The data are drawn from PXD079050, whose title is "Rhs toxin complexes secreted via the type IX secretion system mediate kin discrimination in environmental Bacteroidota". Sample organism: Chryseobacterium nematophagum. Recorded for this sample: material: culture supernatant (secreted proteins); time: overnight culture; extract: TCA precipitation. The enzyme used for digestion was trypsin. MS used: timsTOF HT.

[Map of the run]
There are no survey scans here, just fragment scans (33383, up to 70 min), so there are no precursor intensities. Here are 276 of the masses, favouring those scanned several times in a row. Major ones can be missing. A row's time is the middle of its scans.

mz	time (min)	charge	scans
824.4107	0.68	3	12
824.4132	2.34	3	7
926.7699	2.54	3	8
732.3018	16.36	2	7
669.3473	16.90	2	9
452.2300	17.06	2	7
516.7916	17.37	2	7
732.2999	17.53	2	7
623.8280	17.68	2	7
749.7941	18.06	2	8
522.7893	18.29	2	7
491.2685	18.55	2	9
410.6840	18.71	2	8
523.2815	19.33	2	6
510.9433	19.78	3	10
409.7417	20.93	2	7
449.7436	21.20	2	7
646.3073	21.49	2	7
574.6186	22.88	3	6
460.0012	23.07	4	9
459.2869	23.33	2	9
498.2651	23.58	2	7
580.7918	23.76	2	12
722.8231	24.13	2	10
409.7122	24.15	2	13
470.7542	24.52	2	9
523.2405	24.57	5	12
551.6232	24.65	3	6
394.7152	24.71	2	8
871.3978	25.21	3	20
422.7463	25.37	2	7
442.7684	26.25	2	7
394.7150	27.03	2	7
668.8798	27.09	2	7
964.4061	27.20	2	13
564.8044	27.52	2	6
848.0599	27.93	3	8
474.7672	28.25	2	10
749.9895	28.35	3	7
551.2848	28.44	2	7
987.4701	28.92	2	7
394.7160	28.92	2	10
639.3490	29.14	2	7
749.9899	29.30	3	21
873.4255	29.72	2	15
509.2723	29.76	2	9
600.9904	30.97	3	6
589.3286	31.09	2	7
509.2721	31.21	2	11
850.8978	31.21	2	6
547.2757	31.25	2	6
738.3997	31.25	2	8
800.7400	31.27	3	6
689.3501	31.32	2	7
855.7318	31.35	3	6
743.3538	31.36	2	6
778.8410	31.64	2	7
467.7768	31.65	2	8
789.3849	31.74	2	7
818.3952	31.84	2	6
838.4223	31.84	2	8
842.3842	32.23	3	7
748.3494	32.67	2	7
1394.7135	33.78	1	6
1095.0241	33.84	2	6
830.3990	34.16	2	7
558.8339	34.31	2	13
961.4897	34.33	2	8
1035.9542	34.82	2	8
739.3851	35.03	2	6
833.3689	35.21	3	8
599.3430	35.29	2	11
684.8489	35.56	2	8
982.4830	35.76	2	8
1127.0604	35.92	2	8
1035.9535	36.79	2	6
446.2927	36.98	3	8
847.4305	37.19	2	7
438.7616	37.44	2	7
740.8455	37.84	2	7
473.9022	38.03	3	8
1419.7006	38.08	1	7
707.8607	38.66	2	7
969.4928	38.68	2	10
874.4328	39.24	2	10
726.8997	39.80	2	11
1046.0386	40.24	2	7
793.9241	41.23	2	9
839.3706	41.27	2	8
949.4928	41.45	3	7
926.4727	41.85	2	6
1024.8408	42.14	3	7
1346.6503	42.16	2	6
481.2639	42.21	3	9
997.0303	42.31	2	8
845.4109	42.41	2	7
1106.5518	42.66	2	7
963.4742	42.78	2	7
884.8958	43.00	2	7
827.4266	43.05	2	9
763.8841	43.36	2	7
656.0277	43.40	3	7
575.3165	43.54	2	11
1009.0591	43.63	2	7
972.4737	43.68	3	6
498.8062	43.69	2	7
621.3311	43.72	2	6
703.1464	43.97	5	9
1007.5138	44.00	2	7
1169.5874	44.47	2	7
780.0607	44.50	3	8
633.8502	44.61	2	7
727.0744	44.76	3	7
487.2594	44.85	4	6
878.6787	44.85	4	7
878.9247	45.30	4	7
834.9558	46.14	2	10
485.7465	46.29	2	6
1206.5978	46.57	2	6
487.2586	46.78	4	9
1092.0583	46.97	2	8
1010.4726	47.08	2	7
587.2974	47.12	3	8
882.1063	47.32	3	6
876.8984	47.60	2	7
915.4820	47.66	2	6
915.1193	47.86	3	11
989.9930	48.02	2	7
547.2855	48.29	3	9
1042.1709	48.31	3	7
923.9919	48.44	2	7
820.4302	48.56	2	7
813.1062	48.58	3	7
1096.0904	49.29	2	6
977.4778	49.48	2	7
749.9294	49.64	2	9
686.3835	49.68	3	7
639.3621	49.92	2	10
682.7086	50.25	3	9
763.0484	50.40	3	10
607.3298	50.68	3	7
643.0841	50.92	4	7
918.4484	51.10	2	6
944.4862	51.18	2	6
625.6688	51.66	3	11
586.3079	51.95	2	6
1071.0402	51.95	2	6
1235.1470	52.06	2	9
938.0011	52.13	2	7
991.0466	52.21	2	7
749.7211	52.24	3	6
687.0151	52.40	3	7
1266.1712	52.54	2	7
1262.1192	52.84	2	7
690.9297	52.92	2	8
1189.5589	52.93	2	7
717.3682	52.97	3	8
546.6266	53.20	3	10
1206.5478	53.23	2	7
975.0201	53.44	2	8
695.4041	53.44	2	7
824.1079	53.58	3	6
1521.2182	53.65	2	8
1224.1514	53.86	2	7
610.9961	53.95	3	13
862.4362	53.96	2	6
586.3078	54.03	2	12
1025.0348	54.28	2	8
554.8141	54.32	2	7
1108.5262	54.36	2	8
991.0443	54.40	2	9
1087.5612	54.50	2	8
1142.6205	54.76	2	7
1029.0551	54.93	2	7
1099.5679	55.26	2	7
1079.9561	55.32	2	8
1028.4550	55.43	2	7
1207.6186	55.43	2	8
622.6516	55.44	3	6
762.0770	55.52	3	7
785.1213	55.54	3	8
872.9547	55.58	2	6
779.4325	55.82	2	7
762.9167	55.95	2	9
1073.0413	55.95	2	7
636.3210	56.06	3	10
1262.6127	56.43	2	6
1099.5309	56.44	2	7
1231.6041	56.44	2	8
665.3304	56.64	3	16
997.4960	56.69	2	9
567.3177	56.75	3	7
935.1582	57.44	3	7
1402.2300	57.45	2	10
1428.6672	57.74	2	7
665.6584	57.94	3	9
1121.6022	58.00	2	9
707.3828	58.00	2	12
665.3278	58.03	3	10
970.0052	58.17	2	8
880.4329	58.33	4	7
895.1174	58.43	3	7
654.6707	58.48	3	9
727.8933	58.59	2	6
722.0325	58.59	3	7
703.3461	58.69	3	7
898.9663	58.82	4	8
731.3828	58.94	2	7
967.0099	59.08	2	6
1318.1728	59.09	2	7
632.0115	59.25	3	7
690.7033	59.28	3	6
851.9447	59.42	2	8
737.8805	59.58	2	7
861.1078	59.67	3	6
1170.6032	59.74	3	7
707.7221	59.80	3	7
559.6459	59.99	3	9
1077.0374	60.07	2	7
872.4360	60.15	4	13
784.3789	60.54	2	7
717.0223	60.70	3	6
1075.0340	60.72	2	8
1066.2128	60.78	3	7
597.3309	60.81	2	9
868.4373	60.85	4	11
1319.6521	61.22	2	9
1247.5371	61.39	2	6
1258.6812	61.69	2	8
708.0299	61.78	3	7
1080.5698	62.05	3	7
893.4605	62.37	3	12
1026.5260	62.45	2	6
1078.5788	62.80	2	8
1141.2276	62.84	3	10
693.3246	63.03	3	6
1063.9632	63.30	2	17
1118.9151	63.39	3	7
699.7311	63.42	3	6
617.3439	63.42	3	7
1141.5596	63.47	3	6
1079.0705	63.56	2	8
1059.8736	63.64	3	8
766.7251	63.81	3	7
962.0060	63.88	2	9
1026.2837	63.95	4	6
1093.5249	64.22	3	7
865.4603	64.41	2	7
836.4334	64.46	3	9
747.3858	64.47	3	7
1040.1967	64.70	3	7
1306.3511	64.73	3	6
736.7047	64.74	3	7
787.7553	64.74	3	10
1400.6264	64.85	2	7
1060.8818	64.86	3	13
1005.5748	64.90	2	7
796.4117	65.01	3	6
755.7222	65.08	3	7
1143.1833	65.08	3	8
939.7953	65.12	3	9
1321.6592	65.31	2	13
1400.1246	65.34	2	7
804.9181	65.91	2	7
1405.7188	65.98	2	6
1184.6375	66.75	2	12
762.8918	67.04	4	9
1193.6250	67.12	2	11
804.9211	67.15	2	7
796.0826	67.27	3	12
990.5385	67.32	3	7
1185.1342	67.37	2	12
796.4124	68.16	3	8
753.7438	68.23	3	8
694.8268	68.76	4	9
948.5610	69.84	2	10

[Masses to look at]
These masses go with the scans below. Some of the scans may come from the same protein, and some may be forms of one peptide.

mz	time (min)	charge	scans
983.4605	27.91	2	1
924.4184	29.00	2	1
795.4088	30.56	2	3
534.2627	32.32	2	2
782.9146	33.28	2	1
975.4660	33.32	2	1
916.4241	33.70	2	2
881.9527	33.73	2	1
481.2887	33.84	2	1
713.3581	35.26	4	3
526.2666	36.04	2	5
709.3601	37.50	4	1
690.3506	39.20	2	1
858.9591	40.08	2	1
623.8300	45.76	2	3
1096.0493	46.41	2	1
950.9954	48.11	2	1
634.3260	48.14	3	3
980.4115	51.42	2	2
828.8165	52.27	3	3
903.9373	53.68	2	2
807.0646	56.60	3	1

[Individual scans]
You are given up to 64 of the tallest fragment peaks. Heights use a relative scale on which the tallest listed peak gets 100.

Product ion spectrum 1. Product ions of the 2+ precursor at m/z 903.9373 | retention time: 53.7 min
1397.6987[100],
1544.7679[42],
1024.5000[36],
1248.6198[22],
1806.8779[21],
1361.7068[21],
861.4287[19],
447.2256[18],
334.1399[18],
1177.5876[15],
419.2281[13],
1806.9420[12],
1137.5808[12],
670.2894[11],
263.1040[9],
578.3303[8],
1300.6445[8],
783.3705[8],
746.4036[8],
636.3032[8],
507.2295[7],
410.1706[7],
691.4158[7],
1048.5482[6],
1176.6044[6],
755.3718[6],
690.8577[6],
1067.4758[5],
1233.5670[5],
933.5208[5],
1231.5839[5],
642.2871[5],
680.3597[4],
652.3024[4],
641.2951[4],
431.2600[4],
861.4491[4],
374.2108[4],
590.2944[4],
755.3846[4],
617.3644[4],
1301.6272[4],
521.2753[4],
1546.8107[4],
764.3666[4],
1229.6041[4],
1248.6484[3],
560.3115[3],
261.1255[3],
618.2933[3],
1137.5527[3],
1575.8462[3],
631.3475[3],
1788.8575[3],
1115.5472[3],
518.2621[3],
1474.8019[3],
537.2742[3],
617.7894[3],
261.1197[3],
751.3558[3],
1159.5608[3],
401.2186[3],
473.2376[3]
Annotation: 1397.6987 (y12), 1544.7679 (y13), 1024.5000 (y9), 861.4287 (y8), 1137.5808 (y10), 670.2894 (b5), 263.1040 (b2), 1300.6445 (y11), 783.3705 (b6), 746.4036 (y7), 507.2295 (b4), 410.1706 (b3), 652.3024 (int. PYLYD), 374.2108 (int. PYL), 617.3644 (y6), 521.2753 (int. FPYL), 764.3666 (y13-NH3++), 261.1255 (int. PY), 537.2742 (int. PYLY)
Candidates, best first:
  FDFPYLYDESQAIAK 99%
Probably mixed in: FDAIIAEDNQIFNIGK [z=2] - 334.1399 (b3), 431.2600 (y4), 447.2256 (b4), 560.3115 (b5), 578.3303 (y5), 631.3475 (b6), 691.4158 (y6), 933.5208 (y8), 1048.5482 (y9), 1177.5876 (y10), 1248.6198 (y11), 1361.7068 (y12), 1474.8019 (y13)

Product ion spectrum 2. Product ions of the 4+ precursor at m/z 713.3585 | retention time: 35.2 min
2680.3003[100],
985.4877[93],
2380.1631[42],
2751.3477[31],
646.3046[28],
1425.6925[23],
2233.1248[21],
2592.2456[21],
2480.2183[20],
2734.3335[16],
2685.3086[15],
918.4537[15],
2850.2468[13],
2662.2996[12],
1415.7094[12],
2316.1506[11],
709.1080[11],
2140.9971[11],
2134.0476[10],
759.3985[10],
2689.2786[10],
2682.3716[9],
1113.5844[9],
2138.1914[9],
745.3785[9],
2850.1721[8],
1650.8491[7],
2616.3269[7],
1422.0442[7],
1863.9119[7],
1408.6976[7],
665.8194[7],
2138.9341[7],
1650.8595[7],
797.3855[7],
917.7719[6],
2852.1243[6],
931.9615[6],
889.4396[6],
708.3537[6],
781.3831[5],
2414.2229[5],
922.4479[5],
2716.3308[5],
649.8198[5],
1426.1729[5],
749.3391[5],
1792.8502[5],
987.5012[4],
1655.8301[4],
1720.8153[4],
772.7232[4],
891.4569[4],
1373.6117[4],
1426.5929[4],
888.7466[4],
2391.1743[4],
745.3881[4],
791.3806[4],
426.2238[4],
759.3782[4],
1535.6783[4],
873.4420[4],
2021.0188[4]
Annotation: 2680.3003 (y23), 985.4877 (y8), 2380.1631 (y20), 2751.3477 (y24), 646.3046 (y5), 2233.1248 (y19), 2734.3335 (y24-NH3), 2662.2996 (y23-H2O), 2316.1506 (y20-CH4SO), 709.1080 (parent-NH3++++), 2134.0476 (y18), 759.3985 (y6), 1113.5844 (y9), 1650.8491 (y14), 917.7719 (y24+++), 931.9615 (y16++), 1720.8153 (b16-NH3), 426.2238 (y3)
Candidates, best first:
  VASNVM[+15.9949]VDRPDGGFYLKPEIGYHNR 99%

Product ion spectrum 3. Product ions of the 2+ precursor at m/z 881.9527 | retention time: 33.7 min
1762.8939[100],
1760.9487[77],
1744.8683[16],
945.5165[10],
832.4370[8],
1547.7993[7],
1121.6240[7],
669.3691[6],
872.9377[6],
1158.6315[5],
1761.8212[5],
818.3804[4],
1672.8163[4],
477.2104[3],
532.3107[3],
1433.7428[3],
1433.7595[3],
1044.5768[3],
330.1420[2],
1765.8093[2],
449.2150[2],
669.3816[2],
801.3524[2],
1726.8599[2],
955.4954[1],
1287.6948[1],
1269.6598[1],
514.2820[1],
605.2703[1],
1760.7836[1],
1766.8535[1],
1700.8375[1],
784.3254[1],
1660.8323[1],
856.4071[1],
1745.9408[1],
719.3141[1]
Annotation: 1762.8939 (parent), 945.5165 (y8), 832.4370 (y7), 1547.7993 (y13), 669.3691 (y6), 872.9377 (parent-H2O++), 1158.6315 (y10), 818.3804 (b7), 477.2104 (b4), 532.3107 (y5), 1433.7595 (y12), 330.1420 (b3), 449.2150 (a4), 801.3524 (b7-NH3), 1269.6598 (y11-NH3), 514.2820 (y9-NH3++), 605.2703 (b5), 719.3141 (b6)
Candidates, best first:
  TNNFQNVLYHQGSLK 99%

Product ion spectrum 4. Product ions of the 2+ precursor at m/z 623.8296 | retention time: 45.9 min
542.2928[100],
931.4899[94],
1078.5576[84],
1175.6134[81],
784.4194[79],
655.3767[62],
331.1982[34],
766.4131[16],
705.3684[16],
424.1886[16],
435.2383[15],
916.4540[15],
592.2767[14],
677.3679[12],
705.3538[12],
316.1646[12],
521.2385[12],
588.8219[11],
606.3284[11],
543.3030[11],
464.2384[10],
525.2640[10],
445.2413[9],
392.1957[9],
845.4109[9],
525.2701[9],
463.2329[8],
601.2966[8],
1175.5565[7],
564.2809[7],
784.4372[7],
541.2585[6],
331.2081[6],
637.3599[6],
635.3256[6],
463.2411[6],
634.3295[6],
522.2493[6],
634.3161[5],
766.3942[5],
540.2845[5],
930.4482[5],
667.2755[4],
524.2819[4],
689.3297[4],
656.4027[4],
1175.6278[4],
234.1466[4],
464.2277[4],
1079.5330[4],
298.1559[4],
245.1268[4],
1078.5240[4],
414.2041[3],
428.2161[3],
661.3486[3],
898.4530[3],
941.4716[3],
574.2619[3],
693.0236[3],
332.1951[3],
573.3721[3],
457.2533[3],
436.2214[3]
Annotation: 542.2928 (y5), 931.4899 (y8), 1078.5576 (y9), 1175.6134 (y10), 784.4194 (y7), 655.3767 (y6), 331.1982 (y3), 766.4131 (y7-H2O), 424.1886 (int. FFE), 435.2383 (a4), 916.4540 (b8), 592.2767 (b5), 677.3679 (a6), 705.3538 (b6), 316.1646 (b3), 521.2385 (int. PFFE), 525.2640 (y5-NH3), 445.2413 (y4), 392.1957 (int. PFF), 463.2329 (b4), 564.2809 (a5), 637.3599 (y6-H2O), 524.2819 (y5-H2O), 234.1466 (y2), 298.1559 (b3-H2O), 245.1268 (int. PF), 428.2161 (y4-NH3), 898.4530 (b8-H2O), 574.2619 (b5-H2O)
Candidates, best first:
  APFFELPNPSK 99%

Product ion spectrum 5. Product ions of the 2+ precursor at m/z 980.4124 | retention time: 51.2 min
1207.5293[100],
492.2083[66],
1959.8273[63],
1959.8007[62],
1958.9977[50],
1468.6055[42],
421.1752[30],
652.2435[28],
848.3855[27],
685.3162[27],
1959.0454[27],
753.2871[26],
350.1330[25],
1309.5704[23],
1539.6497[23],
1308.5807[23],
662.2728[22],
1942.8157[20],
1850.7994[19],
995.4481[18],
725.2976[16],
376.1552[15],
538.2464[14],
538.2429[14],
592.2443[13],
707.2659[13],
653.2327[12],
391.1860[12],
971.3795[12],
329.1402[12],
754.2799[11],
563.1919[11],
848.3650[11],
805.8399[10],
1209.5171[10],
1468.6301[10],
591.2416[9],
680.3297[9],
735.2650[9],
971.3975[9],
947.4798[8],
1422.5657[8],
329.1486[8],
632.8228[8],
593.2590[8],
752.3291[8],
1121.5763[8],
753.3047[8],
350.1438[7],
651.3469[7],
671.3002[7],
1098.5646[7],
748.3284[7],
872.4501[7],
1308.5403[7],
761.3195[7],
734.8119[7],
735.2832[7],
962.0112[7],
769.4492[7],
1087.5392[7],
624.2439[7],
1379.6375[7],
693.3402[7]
Annotation: 1207.5293 (y9), 492.2083 (b5), 1959.8007 (parent), 1468.6055 (y11), 421.1752 (b4), 652.2435 (b6), 848.3855 (y6), 685.3162 (y5), 753.2871 (b7), 350.1330 (b3), 1539.6497 (y12), 1308.5807 (y10), 995.4481 (y7), 538.2464 (y4), 391.1860 (y3), 805.8399 (y13++), 971.3975 (parent-H2O++), 1422.5657 (b12), 761.3195 (y12-H2O++), 734.8119 (y11++), 735.2832 (b7-H2O), 624.2439 (a6)
Candidates, best first:
  AYDAAC[+57.0215]TPDFYFFDEK 99%

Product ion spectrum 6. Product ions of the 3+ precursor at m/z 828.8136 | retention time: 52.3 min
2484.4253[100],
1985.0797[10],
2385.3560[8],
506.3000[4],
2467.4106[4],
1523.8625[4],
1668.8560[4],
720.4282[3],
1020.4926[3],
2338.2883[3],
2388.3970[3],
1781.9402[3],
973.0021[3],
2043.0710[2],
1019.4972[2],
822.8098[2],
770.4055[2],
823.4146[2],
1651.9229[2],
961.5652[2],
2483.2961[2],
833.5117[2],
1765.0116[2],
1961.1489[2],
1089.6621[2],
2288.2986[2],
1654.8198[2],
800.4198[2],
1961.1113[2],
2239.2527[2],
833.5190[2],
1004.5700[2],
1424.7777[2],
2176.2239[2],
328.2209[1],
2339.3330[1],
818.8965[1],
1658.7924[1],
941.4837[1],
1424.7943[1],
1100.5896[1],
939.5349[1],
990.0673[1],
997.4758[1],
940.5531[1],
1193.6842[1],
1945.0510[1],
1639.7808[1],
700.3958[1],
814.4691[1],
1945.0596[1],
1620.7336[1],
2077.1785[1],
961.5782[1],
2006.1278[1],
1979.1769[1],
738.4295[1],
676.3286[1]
Annotation: 2484.4253 (parent), 2385.3560 (y21), 506.3000 (y4), 1523.8625 (b14), 720.4282 (y6), 2338.2883 (b21), 822.8098 (parent-H2O+++), 1651.9229 (b15), 961.5652 (y8), 833.5117 (y7), 1765.0116 (b16), 1089.6621 (y9), 2288.2986 (y20), 1961.1113 (b18-H2O), 2239.2527 (b20), 939.5349 (b17++), 990.0673 (b18++), 1193.6842 (b11), 738.4295 (y13++)
Candidates, best first:
  VPIGIRFPELASDKQLLTPYVK 99%

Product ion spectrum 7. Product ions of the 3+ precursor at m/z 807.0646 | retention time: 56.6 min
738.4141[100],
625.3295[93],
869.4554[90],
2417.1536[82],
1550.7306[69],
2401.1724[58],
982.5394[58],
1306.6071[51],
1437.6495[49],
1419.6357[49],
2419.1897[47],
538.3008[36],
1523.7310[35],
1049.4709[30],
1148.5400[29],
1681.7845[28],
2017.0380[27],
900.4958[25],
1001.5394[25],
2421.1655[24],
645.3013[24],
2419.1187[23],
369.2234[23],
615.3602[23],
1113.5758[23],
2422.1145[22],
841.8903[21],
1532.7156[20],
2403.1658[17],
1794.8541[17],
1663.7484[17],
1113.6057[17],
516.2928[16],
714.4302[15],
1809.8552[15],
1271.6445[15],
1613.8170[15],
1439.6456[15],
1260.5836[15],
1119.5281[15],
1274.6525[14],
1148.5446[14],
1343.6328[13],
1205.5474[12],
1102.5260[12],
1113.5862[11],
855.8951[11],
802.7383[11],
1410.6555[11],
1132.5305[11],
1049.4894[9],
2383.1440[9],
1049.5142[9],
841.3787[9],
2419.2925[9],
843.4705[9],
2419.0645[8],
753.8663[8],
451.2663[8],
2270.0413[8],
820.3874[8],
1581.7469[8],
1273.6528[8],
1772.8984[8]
Annotation: 738.4141 (y6), 625.3295 (y5), 869.4554 (y7), 1550.7306 (b16), 982.5394 (y8), 1306.6071 (b14), 1437.6495 (b15), 1419.6357 (b15-H2O), 2419.1897 (parent), 538.3008 (y4), 1049.4709 (b11), 1148.5400 (b12), 1681.7845 (b17), 645.3013 (b14-NH3++), 1113.5758 (y9), 1532.7156 (b16-H2O), 1794.8541 (b18), 1663.7484 (b17-H2O), 1271.6445 (y11), 1205.5474 (b13), 841.3787 (b17++), 451.2663 (y3), 820.3874 (b8), 1581.7469 (y15-H2O)
Candidates, best first:
  NASPHIAEGN[+0.9840]GVGTMLMLSSYIR 75%
  N[+0.9840]ASPHIAEGNGVGTMLMLSSYIR 20%

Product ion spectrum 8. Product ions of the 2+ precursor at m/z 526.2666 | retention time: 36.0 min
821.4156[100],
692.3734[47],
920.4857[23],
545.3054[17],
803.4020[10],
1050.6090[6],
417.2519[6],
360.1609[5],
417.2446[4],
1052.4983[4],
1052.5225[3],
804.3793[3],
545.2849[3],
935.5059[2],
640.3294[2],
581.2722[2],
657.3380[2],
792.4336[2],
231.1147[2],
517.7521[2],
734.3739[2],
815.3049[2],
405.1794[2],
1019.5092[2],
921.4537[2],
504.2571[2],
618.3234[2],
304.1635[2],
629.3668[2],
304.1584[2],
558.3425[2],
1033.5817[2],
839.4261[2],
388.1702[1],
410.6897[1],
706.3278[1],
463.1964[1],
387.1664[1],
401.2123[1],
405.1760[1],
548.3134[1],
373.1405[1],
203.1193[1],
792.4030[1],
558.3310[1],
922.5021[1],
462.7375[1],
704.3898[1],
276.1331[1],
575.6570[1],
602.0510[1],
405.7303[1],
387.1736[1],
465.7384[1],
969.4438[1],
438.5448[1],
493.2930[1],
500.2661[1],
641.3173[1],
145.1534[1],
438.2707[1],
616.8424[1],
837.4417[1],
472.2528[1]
Annotation: 821.4156 (y6), 692.3734 (y5), 920.4857 (y7), 545.3054 (y4), 803.4020 (y6-H2O), 360.1609 (b3), 417.2446 (y3), 804.3793 (y6-NH3), 231.1147 (b2), 517.7521 (parent-NH3++), 304.1635 (y2), 387.1664 (int. EFQ-H2O), 405.1760 (int. EFQ), 203.1193 (a2), 276.1331 (int. FQ)
Candidates, best first:
  MVEFQIER 99%

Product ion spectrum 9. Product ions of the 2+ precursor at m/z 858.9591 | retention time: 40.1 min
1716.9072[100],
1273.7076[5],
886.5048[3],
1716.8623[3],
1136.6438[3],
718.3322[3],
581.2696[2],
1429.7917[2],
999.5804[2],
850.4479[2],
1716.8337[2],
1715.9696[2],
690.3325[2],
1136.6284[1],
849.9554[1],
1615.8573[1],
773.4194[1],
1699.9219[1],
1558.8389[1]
Annotation: 1716.9072 (parent), 1273.7076 (y10), 886.5048 (y7), 1136.6438 (y9), 718.3322 (b7), 581.2696 (b6), 1429.7917 (y12), 999.5804 (y8), 850.4479 (parent-NH3++), 690.3325 (a7), 849.9554 (parent-H2O++), 1615.8573 (y14), 773.4194 (y6), 1558.8389 (y13)
Candidates, best first:
  TGEGVHHLLEQIVER 99%

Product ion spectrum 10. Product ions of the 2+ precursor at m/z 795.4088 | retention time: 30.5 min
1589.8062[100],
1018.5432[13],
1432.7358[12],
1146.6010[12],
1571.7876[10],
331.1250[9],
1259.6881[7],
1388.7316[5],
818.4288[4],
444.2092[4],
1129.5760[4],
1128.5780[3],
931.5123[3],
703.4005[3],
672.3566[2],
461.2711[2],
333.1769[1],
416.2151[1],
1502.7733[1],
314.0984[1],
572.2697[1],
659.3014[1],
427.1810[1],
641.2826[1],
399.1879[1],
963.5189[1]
Annotation: 1589.8062 (parent), 1018.5432 (y9), 1146.6010 (y10), 331.1250 (b3), 1259.6881 (y11), 1388.7316 (y12), 818.4288 (y7), 444.2092 (b4), 1129.5760 (y10-NH3), 931.5123 (y8), 703.4005 (y6), 461.2711 (y4), 333.1769 (y3), 416.2151 (a4), 1502.7733 (y13), 314.0984 (b3-NH3), 572.2697 (b5), 659.3014 (b6), 427.1810 (b4-NH3)
Candidates, best first:
  SNEIQSLDELKGEK 99%

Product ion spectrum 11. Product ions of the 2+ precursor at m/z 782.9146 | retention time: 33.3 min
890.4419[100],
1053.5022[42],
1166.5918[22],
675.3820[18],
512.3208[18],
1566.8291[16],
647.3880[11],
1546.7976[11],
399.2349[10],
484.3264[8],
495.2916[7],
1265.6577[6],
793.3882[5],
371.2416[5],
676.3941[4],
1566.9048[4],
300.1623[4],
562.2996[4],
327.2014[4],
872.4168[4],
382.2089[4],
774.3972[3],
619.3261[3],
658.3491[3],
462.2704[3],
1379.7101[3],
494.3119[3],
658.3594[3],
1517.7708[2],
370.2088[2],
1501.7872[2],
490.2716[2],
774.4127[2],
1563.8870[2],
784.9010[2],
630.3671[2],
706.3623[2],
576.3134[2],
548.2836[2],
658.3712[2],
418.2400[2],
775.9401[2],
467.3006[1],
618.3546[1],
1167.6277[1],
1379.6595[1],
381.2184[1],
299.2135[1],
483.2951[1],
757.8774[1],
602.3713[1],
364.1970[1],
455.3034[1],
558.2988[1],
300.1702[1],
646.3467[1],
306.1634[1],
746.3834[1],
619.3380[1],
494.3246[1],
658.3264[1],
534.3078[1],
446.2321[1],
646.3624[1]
Annotation: 890.4419 (y8), 1053.5022 (y9), 1166.5918 (y10), 675.3820 (b6), 512.3208 (b5), 647.3880 (a6), 399.2349 (b4), 484.3264 (a5), 495.2916 (b5-NH3), 1265.6577 (y11), 793.3882 (y7), 371.2416 (a4), 327.2014 (int. NVL), 872.4168 (y8-H2O), 382.2089 (b4-NH3), 774.3972 (parent-NH3++), 619.3261 (y5), 1379.7101 (y12), 494.3119 (b5-H2O), 658.3594 (b6-NH3), 706.3623 (y6), 548.2836 (y4), 381.2184 (b4-H2O), 300.1702 (b3), 306.1634 (y2)
Candidates, best first:
  GKNVLYPSSAELMR 99%

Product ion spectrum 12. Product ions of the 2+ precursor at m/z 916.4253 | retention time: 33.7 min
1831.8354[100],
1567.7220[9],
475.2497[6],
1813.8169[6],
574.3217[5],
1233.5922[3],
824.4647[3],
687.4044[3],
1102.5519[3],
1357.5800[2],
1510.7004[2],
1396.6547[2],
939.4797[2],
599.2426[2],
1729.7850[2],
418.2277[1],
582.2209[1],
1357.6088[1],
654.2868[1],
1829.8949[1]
Annotation: 1831.8354 (parent), 1567.7220 (y14), 475.2497 (y5), 574.3217 (y6), 1233.5922 (y11), 824.4647 (y8), 687.4044 (y7), 1102.5519 (y10), 1357.5800 (b11), 1510.7004 (y13), 1396.6547 (y12), 939.4797 (y9), 599.2426 (b5), 418.2277 (y4), 582.2209 (b5-NH3)
Candidates, best first:
  TYGNYMYDHIVGPSSK 99%

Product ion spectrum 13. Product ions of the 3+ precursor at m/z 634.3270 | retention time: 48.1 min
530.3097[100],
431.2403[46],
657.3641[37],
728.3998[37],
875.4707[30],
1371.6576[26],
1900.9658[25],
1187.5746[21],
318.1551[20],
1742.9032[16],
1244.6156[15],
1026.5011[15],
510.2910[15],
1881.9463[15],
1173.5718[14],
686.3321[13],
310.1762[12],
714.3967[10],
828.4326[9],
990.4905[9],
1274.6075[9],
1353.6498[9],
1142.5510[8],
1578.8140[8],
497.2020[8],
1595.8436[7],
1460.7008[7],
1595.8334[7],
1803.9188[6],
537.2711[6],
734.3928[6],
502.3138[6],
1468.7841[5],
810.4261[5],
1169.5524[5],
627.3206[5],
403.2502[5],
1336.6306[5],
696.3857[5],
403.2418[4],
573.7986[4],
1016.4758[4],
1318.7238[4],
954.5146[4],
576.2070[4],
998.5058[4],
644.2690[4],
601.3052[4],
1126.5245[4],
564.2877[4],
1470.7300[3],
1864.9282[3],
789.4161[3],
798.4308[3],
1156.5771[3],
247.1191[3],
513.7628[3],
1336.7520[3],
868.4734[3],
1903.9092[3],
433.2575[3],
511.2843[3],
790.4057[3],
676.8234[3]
Annotation: 1900.9658 (parent), 1742.9032 (y14), 1578.8140 (y13-NH3), 1595.8334 (y13), 734.3928 (y12++), 1318.7238 (y11-H2O), 789.4161 (y13-H2O++), 798.4308 (y13++), 1336.7520 (y11)
Candidates, best first:
  SAFQMEESKLFLLETK 90%

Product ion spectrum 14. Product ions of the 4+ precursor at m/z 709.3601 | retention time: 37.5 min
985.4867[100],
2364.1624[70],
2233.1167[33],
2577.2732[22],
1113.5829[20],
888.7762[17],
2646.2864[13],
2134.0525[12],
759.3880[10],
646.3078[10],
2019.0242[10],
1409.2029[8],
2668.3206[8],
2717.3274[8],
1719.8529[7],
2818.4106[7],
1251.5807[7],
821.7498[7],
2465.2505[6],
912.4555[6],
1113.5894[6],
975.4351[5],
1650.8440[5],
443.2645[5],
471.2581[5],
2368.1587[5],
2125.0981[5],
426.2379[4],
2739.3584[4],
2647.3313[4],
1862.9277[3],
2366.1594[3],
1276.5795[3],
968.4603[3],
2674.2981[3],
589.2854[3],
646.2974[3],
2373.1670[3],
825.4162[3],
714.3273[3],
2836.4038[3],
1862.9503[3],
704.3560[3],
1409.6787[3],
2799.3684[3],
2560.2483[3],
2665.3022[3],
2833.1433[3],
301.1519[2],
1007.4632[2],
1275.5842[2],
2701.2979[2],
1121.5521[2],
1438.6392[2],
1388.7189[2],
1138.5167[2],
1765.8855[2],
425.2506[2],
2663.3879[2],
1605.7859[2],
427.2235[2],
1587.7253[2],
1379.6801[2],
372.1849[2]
Compared with scan 2, this peptide measures about 15.99 Da lighter. Recurring here: scan 2's y5, y6, y8, y9, y14, y18 and y19. Moved by the same mass, divided by the ion's charge: scan 2's y20 to 2364.1624, y24+++ to 912.4555.
Annotation: 985.4867 (y8), 2364.1624 (y20), 2233.1167 (y19), 2577.2732 (y22), 1113.5829 (y9), 888.7762 (y23+++), 2646.2864 (y23-H2O), 2134.0525 (y18), 759.3880 (y6), 646.3078 (y5), 2019.0242 (y17), 2717.3274 (y24-H2O), 821.7498 (y21+++), 912.4555 (y24+++), 1650.8440 (y14), 443.2645 (a5), 471.2581 (b5), 1862.9277 (y16), 968.4603 (y8-NH3), 589.2854 (y4), 2560.2483 (y22-NH3), 301.1519 (int. SNV), 1765.8855 (y15), 372.1849 (b4)
Candidates, best first:
  VASNVMVDRPDGGFYLKPEIGYHNR 99%

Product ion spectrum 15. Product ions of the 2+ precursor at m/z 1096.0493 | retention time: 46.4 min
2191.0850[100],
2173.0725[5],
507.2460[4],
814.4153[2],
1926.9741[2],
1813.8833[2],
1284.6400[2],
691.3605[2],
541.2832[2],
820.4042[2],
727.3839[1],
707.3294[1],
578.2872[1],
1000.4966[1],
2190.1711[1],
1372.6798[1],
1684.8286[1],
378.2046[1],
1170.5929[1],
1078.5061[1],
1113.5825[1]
Annotation: 2191.0850 (parent), 507.2460 (b4), 814.4153 (y7), 1926.9741 (y18), 1813.8833 (y17), 1284.6400 (y12), 691.3605 (b6), 541.2832 (y4), 820.4042 (b7), 727.3839 (y6), 1000.4966 (y8), 1684.8286 (y16), 378.2046 (b3), 1170.5929 (y10), 1078.5061 (b11), 1113.5825 (y9)
Candidates, best first:
  TYLEIAESGGGIWSSVQHTR 99%

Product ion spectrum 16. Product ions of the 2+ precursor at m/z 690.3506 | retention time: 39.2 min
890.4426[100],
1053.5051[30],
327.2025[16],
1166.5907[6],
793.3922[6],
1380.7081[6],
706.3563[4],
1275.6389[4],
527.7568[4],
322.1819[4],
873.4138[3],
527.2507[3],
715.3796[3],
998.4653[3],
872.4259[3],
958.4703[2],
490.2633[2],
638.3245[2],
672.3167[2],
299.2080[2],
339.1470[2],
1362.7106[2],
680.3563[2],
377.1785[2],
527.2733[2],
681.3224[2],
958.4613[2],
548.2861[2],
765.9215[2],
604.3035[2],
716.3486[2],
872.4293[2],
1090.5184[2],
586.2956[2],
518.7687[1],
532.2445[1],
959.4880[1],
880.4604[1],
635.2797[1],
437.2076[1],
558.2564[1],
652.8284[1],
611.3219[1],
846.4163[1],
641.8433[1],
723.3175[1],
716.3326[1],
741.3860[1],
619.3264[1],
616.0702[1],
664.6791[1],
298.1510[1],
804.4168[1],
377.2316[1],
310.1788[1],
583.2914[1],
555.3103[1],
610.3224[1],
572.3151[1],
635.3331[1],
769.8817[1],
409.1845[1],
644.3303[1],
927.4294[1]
Against scan 11, this peptide measures about 185.13 Da lighter. The peaks in common include scan 11's y4, y5, y6, y7, y8, y9 and y10. Moved by the same mass: scan 11's b6 to 490.2633 (b4 here).
Annotation: 890.4426 (y8), 1053.5051 (y9), 327.2025 (b3), 1166.5907 (y10), 793.3922 (y7), 706.3563 (y6), 527.7568 (y9++ 13C), 873.4138 (y8-NH3), 527.2507 (y9++), 490.2633 (b4), 299.2080 (a3), 548.2861 (y4), 872.4293 (y8-H2O), 437.2076 (y8-NH3++), 619.3264 (y5), 310.1788 (b3-NH3)
Candidates, best first:
  NVLYPSSAELMR 99%

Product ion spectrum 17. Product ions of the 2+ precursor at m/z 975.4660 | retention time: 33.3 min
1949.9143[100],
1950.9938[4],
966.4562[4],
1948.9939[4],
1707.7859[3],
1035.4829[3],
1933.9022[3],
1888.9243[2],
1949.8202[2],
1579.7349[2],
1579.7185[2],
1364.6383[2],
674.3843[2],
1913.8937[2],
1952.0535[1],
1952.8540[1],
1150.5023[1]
Annotation: 1949.9143 (parent), 966.4562 (parent-H2O++), 1707.7859 (y14), 1035.4829 (y8), 1579.7349 (y13), 1364.6383 (y11), 674.3843 (y5), 1150.5023 (y9)
Candidates, best first:
  ELQSQTLDDMDLEKER 90%

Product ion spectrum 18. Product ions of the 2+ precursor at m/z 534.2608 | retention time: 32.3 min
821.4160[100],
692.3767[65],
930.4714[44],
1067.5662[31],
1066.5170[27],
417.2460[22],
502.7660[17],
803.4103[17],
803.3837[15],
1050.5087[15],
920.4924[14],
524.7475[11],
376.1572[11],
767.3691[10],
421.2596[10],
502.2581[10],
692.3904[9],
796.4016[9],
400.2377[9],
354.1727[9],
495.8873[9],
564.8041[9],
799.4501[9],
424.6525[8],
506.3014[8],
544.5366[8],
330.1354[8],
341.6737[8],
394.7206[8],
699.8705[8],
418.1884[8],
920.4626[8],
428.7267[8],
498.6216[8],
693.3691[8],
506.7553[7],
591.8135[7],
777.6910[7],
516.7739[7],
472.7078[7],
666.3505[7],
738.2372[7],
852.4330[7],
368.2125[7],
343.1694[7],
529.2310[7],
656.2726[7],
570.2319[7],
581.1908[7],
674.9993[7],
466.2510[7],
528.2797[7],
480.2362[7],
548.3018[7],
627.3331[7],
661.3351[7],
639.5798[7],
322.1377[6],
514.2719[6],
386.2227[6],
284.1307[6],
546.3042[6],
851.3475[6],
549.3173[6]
Relative to scan 8, the neutral mass is about 15.99 Da heavier. The peaks in common include that scan's y3, y5, y6 and y7. Moved by the same mass: that scan's b3 to 376.1572.
Annotation: 821.4160 (y6), 692.3767 (y5), 417.2460 (y3), 803.4103 (y6-H2O), 920.4924 (y7), 376.1572 (b3), 528.2797 (y4-NH3)
Candidates, best first:
  M[+15.9949]VEFQIER 95%

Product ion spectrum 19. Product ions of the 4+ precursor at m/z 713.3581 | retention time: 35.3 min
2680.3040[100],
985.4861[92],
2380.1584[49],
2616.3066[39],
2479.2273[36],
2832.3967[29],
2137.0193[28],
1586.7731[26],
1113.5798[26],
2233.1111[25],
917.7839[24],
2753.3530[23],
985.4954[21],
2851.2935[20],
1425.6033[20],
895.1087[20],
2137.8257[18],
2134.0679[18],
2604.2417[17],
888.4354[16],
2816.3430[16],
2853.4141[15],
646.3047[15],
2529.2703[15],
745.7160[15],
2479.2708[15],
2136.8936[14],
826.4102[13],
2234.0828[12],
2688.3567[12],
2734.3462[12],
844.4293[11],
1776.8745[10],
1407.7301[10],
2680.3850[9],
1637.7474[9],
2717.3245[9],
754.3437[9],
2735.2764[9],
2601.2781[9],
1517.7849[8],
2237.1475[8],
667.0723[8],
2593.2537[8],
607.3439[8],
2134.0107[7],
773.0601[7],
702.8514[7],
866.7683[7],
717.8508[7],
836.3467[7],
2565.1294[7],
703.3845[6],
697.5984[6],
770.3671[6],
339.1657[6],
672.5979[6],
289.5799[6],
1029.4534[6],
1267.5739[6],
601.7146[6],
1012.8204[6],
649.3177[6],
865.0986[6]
The same precursor as scan 2 and at about the same time. The peaks in common include that scan's y5, y8, y9, y18, y19, y20, y23 and y24+++.
Annotation: 2680.3040 (y23), 985.4861 (y8), 2380.1584 (y20), 2616.3066 (y23-CH4SO), 2479.2273 (y21), 1113.5798 (y9), 2233.1111 (y19), 917.7839 (y24+++), 2134.0679 (y18), 888.4354 (y7), 646.3047 (y5), 2529.2703 (y22-CH4SO), 2734.3462 (y24-NH3), 2593.2537 (y22), 865.0986 (y22+++)
Candidates, best first:
  VASNVM[+15.9949]VDRPDGGFYLKPEIGYHNR 90%

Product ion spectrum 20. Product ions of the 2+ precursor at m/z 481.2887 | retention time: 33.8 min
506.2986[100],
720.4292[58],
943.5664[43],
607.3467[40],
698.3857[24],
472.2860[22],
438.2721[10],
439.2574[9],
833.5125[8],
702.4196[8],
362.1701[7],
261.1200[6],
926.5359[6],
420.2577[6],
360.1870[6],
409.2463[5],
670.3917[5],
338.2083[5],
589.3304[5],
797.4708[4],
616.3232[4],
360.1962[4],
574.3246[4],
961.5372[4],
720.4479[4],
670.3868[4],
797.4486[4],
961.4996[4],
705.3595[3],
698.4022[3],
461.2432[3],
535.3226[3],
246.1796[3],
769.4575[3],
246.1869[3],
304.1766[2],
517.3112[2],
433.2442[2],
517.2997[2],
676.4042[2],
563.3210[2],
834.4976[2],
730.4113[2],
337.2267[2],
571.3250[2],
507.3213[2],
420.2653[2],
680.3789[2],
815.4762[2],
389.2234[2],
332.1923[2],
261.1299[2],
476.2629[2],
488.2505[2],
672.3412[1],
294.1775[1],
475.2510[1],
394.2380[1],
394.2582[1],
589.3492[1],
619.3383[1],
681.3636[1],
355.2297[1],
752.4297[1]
Against scan 6, this peptide measures about 1522.86 Da lighter. Shared peaks include scan 6's y4, y6 and y7.
Annotation: 506.2986 (y4), 720.4292 (y6), 607.3467 (y5), 698.3857 (b6-H2O), 472.2860 (parent-H2O++), 438.2721 (b4-H2O), 439.2574 (b4-NH3), 833.5125 (y7), 702.4196 (y6-H2O), 362.1701 (int. TPY), 409.2463 (y3), 338.2083 (b3-NH3), 589.3304 (y5-H2O), 797.4486 (b7-H2O), 461.2432 (int. TPYV), 535.3226 (b5-H2O), 246.1796 (y2), 304.1766 (y5++), 337.2267 (b3-H2O), 815.4762 (b7), 355.2297 (b3)
Candidates, best first:
  QLLTPYVK 99%

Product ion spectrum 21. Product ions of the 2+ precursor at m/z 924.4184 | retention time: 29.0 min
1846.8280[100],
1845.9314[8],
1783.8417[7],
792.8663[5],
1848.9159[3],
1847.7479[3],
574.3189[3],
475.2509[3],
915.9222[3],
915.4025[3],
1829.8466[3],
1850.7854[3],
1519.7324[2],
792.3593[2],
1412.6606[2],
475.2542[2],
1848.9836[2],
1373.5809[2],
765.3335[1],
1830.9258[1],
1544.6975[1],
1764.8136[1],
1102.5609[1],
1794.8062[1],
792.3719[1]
Against scan 12, the neutral mass is about 15.99 Da heavier. Recurring here: that scan's y5, y6 and y10. Shifted by that mass: scan 12's b11 to 1373.5809, y12 to 1412.6606.
Annotation: 574.3189 (y6), 475.2509 (y5), 915.4025 (parent-H2O++), 792.3593 (y14++), 1412.6606 (y12), 1373.5809 (b11), 1102.5609 (y10)
Candidates, best first:
  TYGNYM[+15.9949]YDHIVGPSSK 90%

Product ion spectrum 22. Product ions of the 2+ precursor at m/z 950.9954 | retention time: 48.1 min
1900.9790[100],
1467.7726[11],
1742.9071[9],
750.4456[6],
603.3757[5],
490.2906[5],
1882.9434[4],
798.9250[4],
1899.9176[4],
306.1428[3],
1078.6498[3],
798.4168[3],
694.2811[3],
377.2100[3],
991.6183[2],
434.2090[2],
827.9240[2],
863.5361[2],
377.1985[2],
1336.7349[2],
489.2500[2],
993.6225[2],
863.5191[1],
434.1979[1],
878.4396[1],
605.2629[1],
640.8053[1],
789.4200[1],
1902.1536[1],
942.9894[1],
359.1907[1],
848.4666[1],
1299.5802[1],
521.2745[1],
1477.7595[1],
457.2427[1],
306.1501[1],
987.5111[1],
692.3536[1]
The same neutral mass as scan 13, in a different charge state and at about the same time. Shared peaks include scan 13's y11, y13++ and y14.
Annotation: 1900.9790 (parent), 1467.7726 (y12), 1742.9071 (y14), 750.4456 (y6), 603.3757 (y5), 490.2906 (y4), 798.9250 (y13++ 13C), 306.1428 (b3), 1078.6498 (y9), 798.4168 (y13++), 694.2811 (b6), 991.6183 (y8), 377.1985 (y3), 1336.7349 (y11), 863.5191 (y7), 434.1979 (b4), 640.8053 (b11-H2O++), 789.4200 (y13-H2O++), 359.1907 (y3-H2O)
Candidates, best first:
  SAFQMEESKLFLLETK 99%

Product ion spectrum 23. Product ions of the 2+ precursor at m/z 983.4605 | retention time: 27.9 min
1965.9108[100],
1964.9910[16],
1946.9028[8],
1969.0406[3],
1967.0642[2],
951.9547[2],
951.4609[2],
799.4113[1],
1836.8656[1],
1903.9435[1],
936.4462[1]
Annotation: 1965.9108 (parent), 951.9547 (parent-CH4SO++ 13C), 951.4609 (parent-CH4SO++), 1836.8656 (y15), 936.4462 (y7)
Candidates, best first:
  ELQSQTLDDM[+15.9949]DLEKER 60%

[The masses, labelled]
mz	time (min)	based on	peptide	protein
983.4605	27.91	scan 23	ELQSQTLDDM[+15.9949]DLEKER (uncertain)	lepA, if the peptide is right
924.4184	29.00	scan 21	TYGNYM[+15.9949]YDHIVGPSSK	Class A beta-lactamase-related serine hydrolase (A0A3M7LGF2)
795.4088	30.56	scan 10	SNEIQSLDELKGEK	Thioredoxin family protein (A0A3M7L736)
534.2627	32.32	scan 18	M[+15.9949]VEFQIER	Thioredoxin family protein (A0A3M7L736)
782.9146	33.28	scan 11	GKNVLYPSSAELMR	Class A beta-lactamase-related serine hydrolase (A0A3M7LGF2)
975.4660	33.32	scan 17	ELQSQTLDDMDLEKER	lepA
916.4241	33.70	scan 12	TYGNYMYDHIVGPSSK	Class A beta-lactamase-related serine hydrolase (A0A3M7LGF2)
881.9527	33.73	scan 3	TNNFQNVLYHQGSLK	Imidazolonepropionase (A0A3M7L651)
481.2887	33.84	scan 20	QLLTPYVK	Class A beta-lactamase-related serine hydrolase (A0A3M7LGF2)
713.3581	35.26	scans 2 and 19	VASNVM[+15.9949]VDRPDGGFYLKPEIGYHNR	Outer membrane protein beta-barrel domain-containing protein (A0A3M7L7H7)
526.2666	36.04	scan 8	MVEFQIER	Thioredoxin family protein (A0A3M7L736)
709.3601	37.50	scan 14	VASNVMVDRPDGGFYLKPEIGYHNR	Outer membrane protein beta-barrel domain-containing protein (A0A3M7L7H7)
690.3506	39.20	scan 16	NVLYPSSAELMR	Class A beta-lactamase-related serine hydrolase (A0A3M7LGF2)
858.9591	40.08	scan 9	TGEGVHHLLEQIVER	lepA
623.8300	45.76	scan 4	APFFELPNPSK	Thioredoxin family protein (A0A3M7L736)
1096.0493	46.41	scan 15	TYLEIAESGGGIWSSVQHTR	Imidazolonepropionase (A0A3M7L651)
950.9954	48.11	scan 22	SAFQMEESKLFLLETK	Imidazolonepropionase (A0A3M7L651)
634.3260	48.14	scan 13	SAFQMEESKLFLLETK	Imidazolonepropionase (A0A3M7L651)
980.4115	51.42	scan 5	AYDAAC[+57.0215]TPDFYFFDEK	Thioredoxin family protein (A0A3M7L736)
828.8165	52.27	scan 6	VPIGIRFPELASDKQLLTPYVK	Class A beta-lactamase-related serine hydrolase (A0A3M7LGF2)
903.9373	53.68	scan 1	FDFPYLYDESQAIAK	Thioredoxin family protein (A0A3M7L736)
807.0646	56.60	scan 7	NASPHIAEGN[+0.9840]GVGTMLMLSSYIR (site uncertain)	Class A beta-lactamase-related serine hydrolase (A0A3M7LGF2)

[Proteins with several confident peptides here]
- Scans 1, 4, 5, 8, 10 and 18: 5 peptides of Thioredoxin family protein (D1632_16400, A0A3M7L736). These scans cover residues 14-38, 92-99 and 101-131 of its 184 residues.
- Scans 3, 13, 15 and 22: 3 peptides of Imidazolonepropionase (D1632_17400, A0A3M7L651). These scans cover residues 100-119, 225-240 and 384-398 of its 410 residues.
- Scans 6, 7, 11, 12, 16, 20 and 21: 6 peptides of Class A beta-lactamase-related serine hydrolase (D1632_04135, A0A3M7LGF2). These scans cover residues 229-266, 282-304 and 309-322 of its 407 residues.
- Scans 9 and 17: 2 peptides of Elongation factor 4 (lepA, A0A3M7LFE7). These scans cover residues 35-50 and 164-178 of its 598 residues. Scan 23 may belong here too.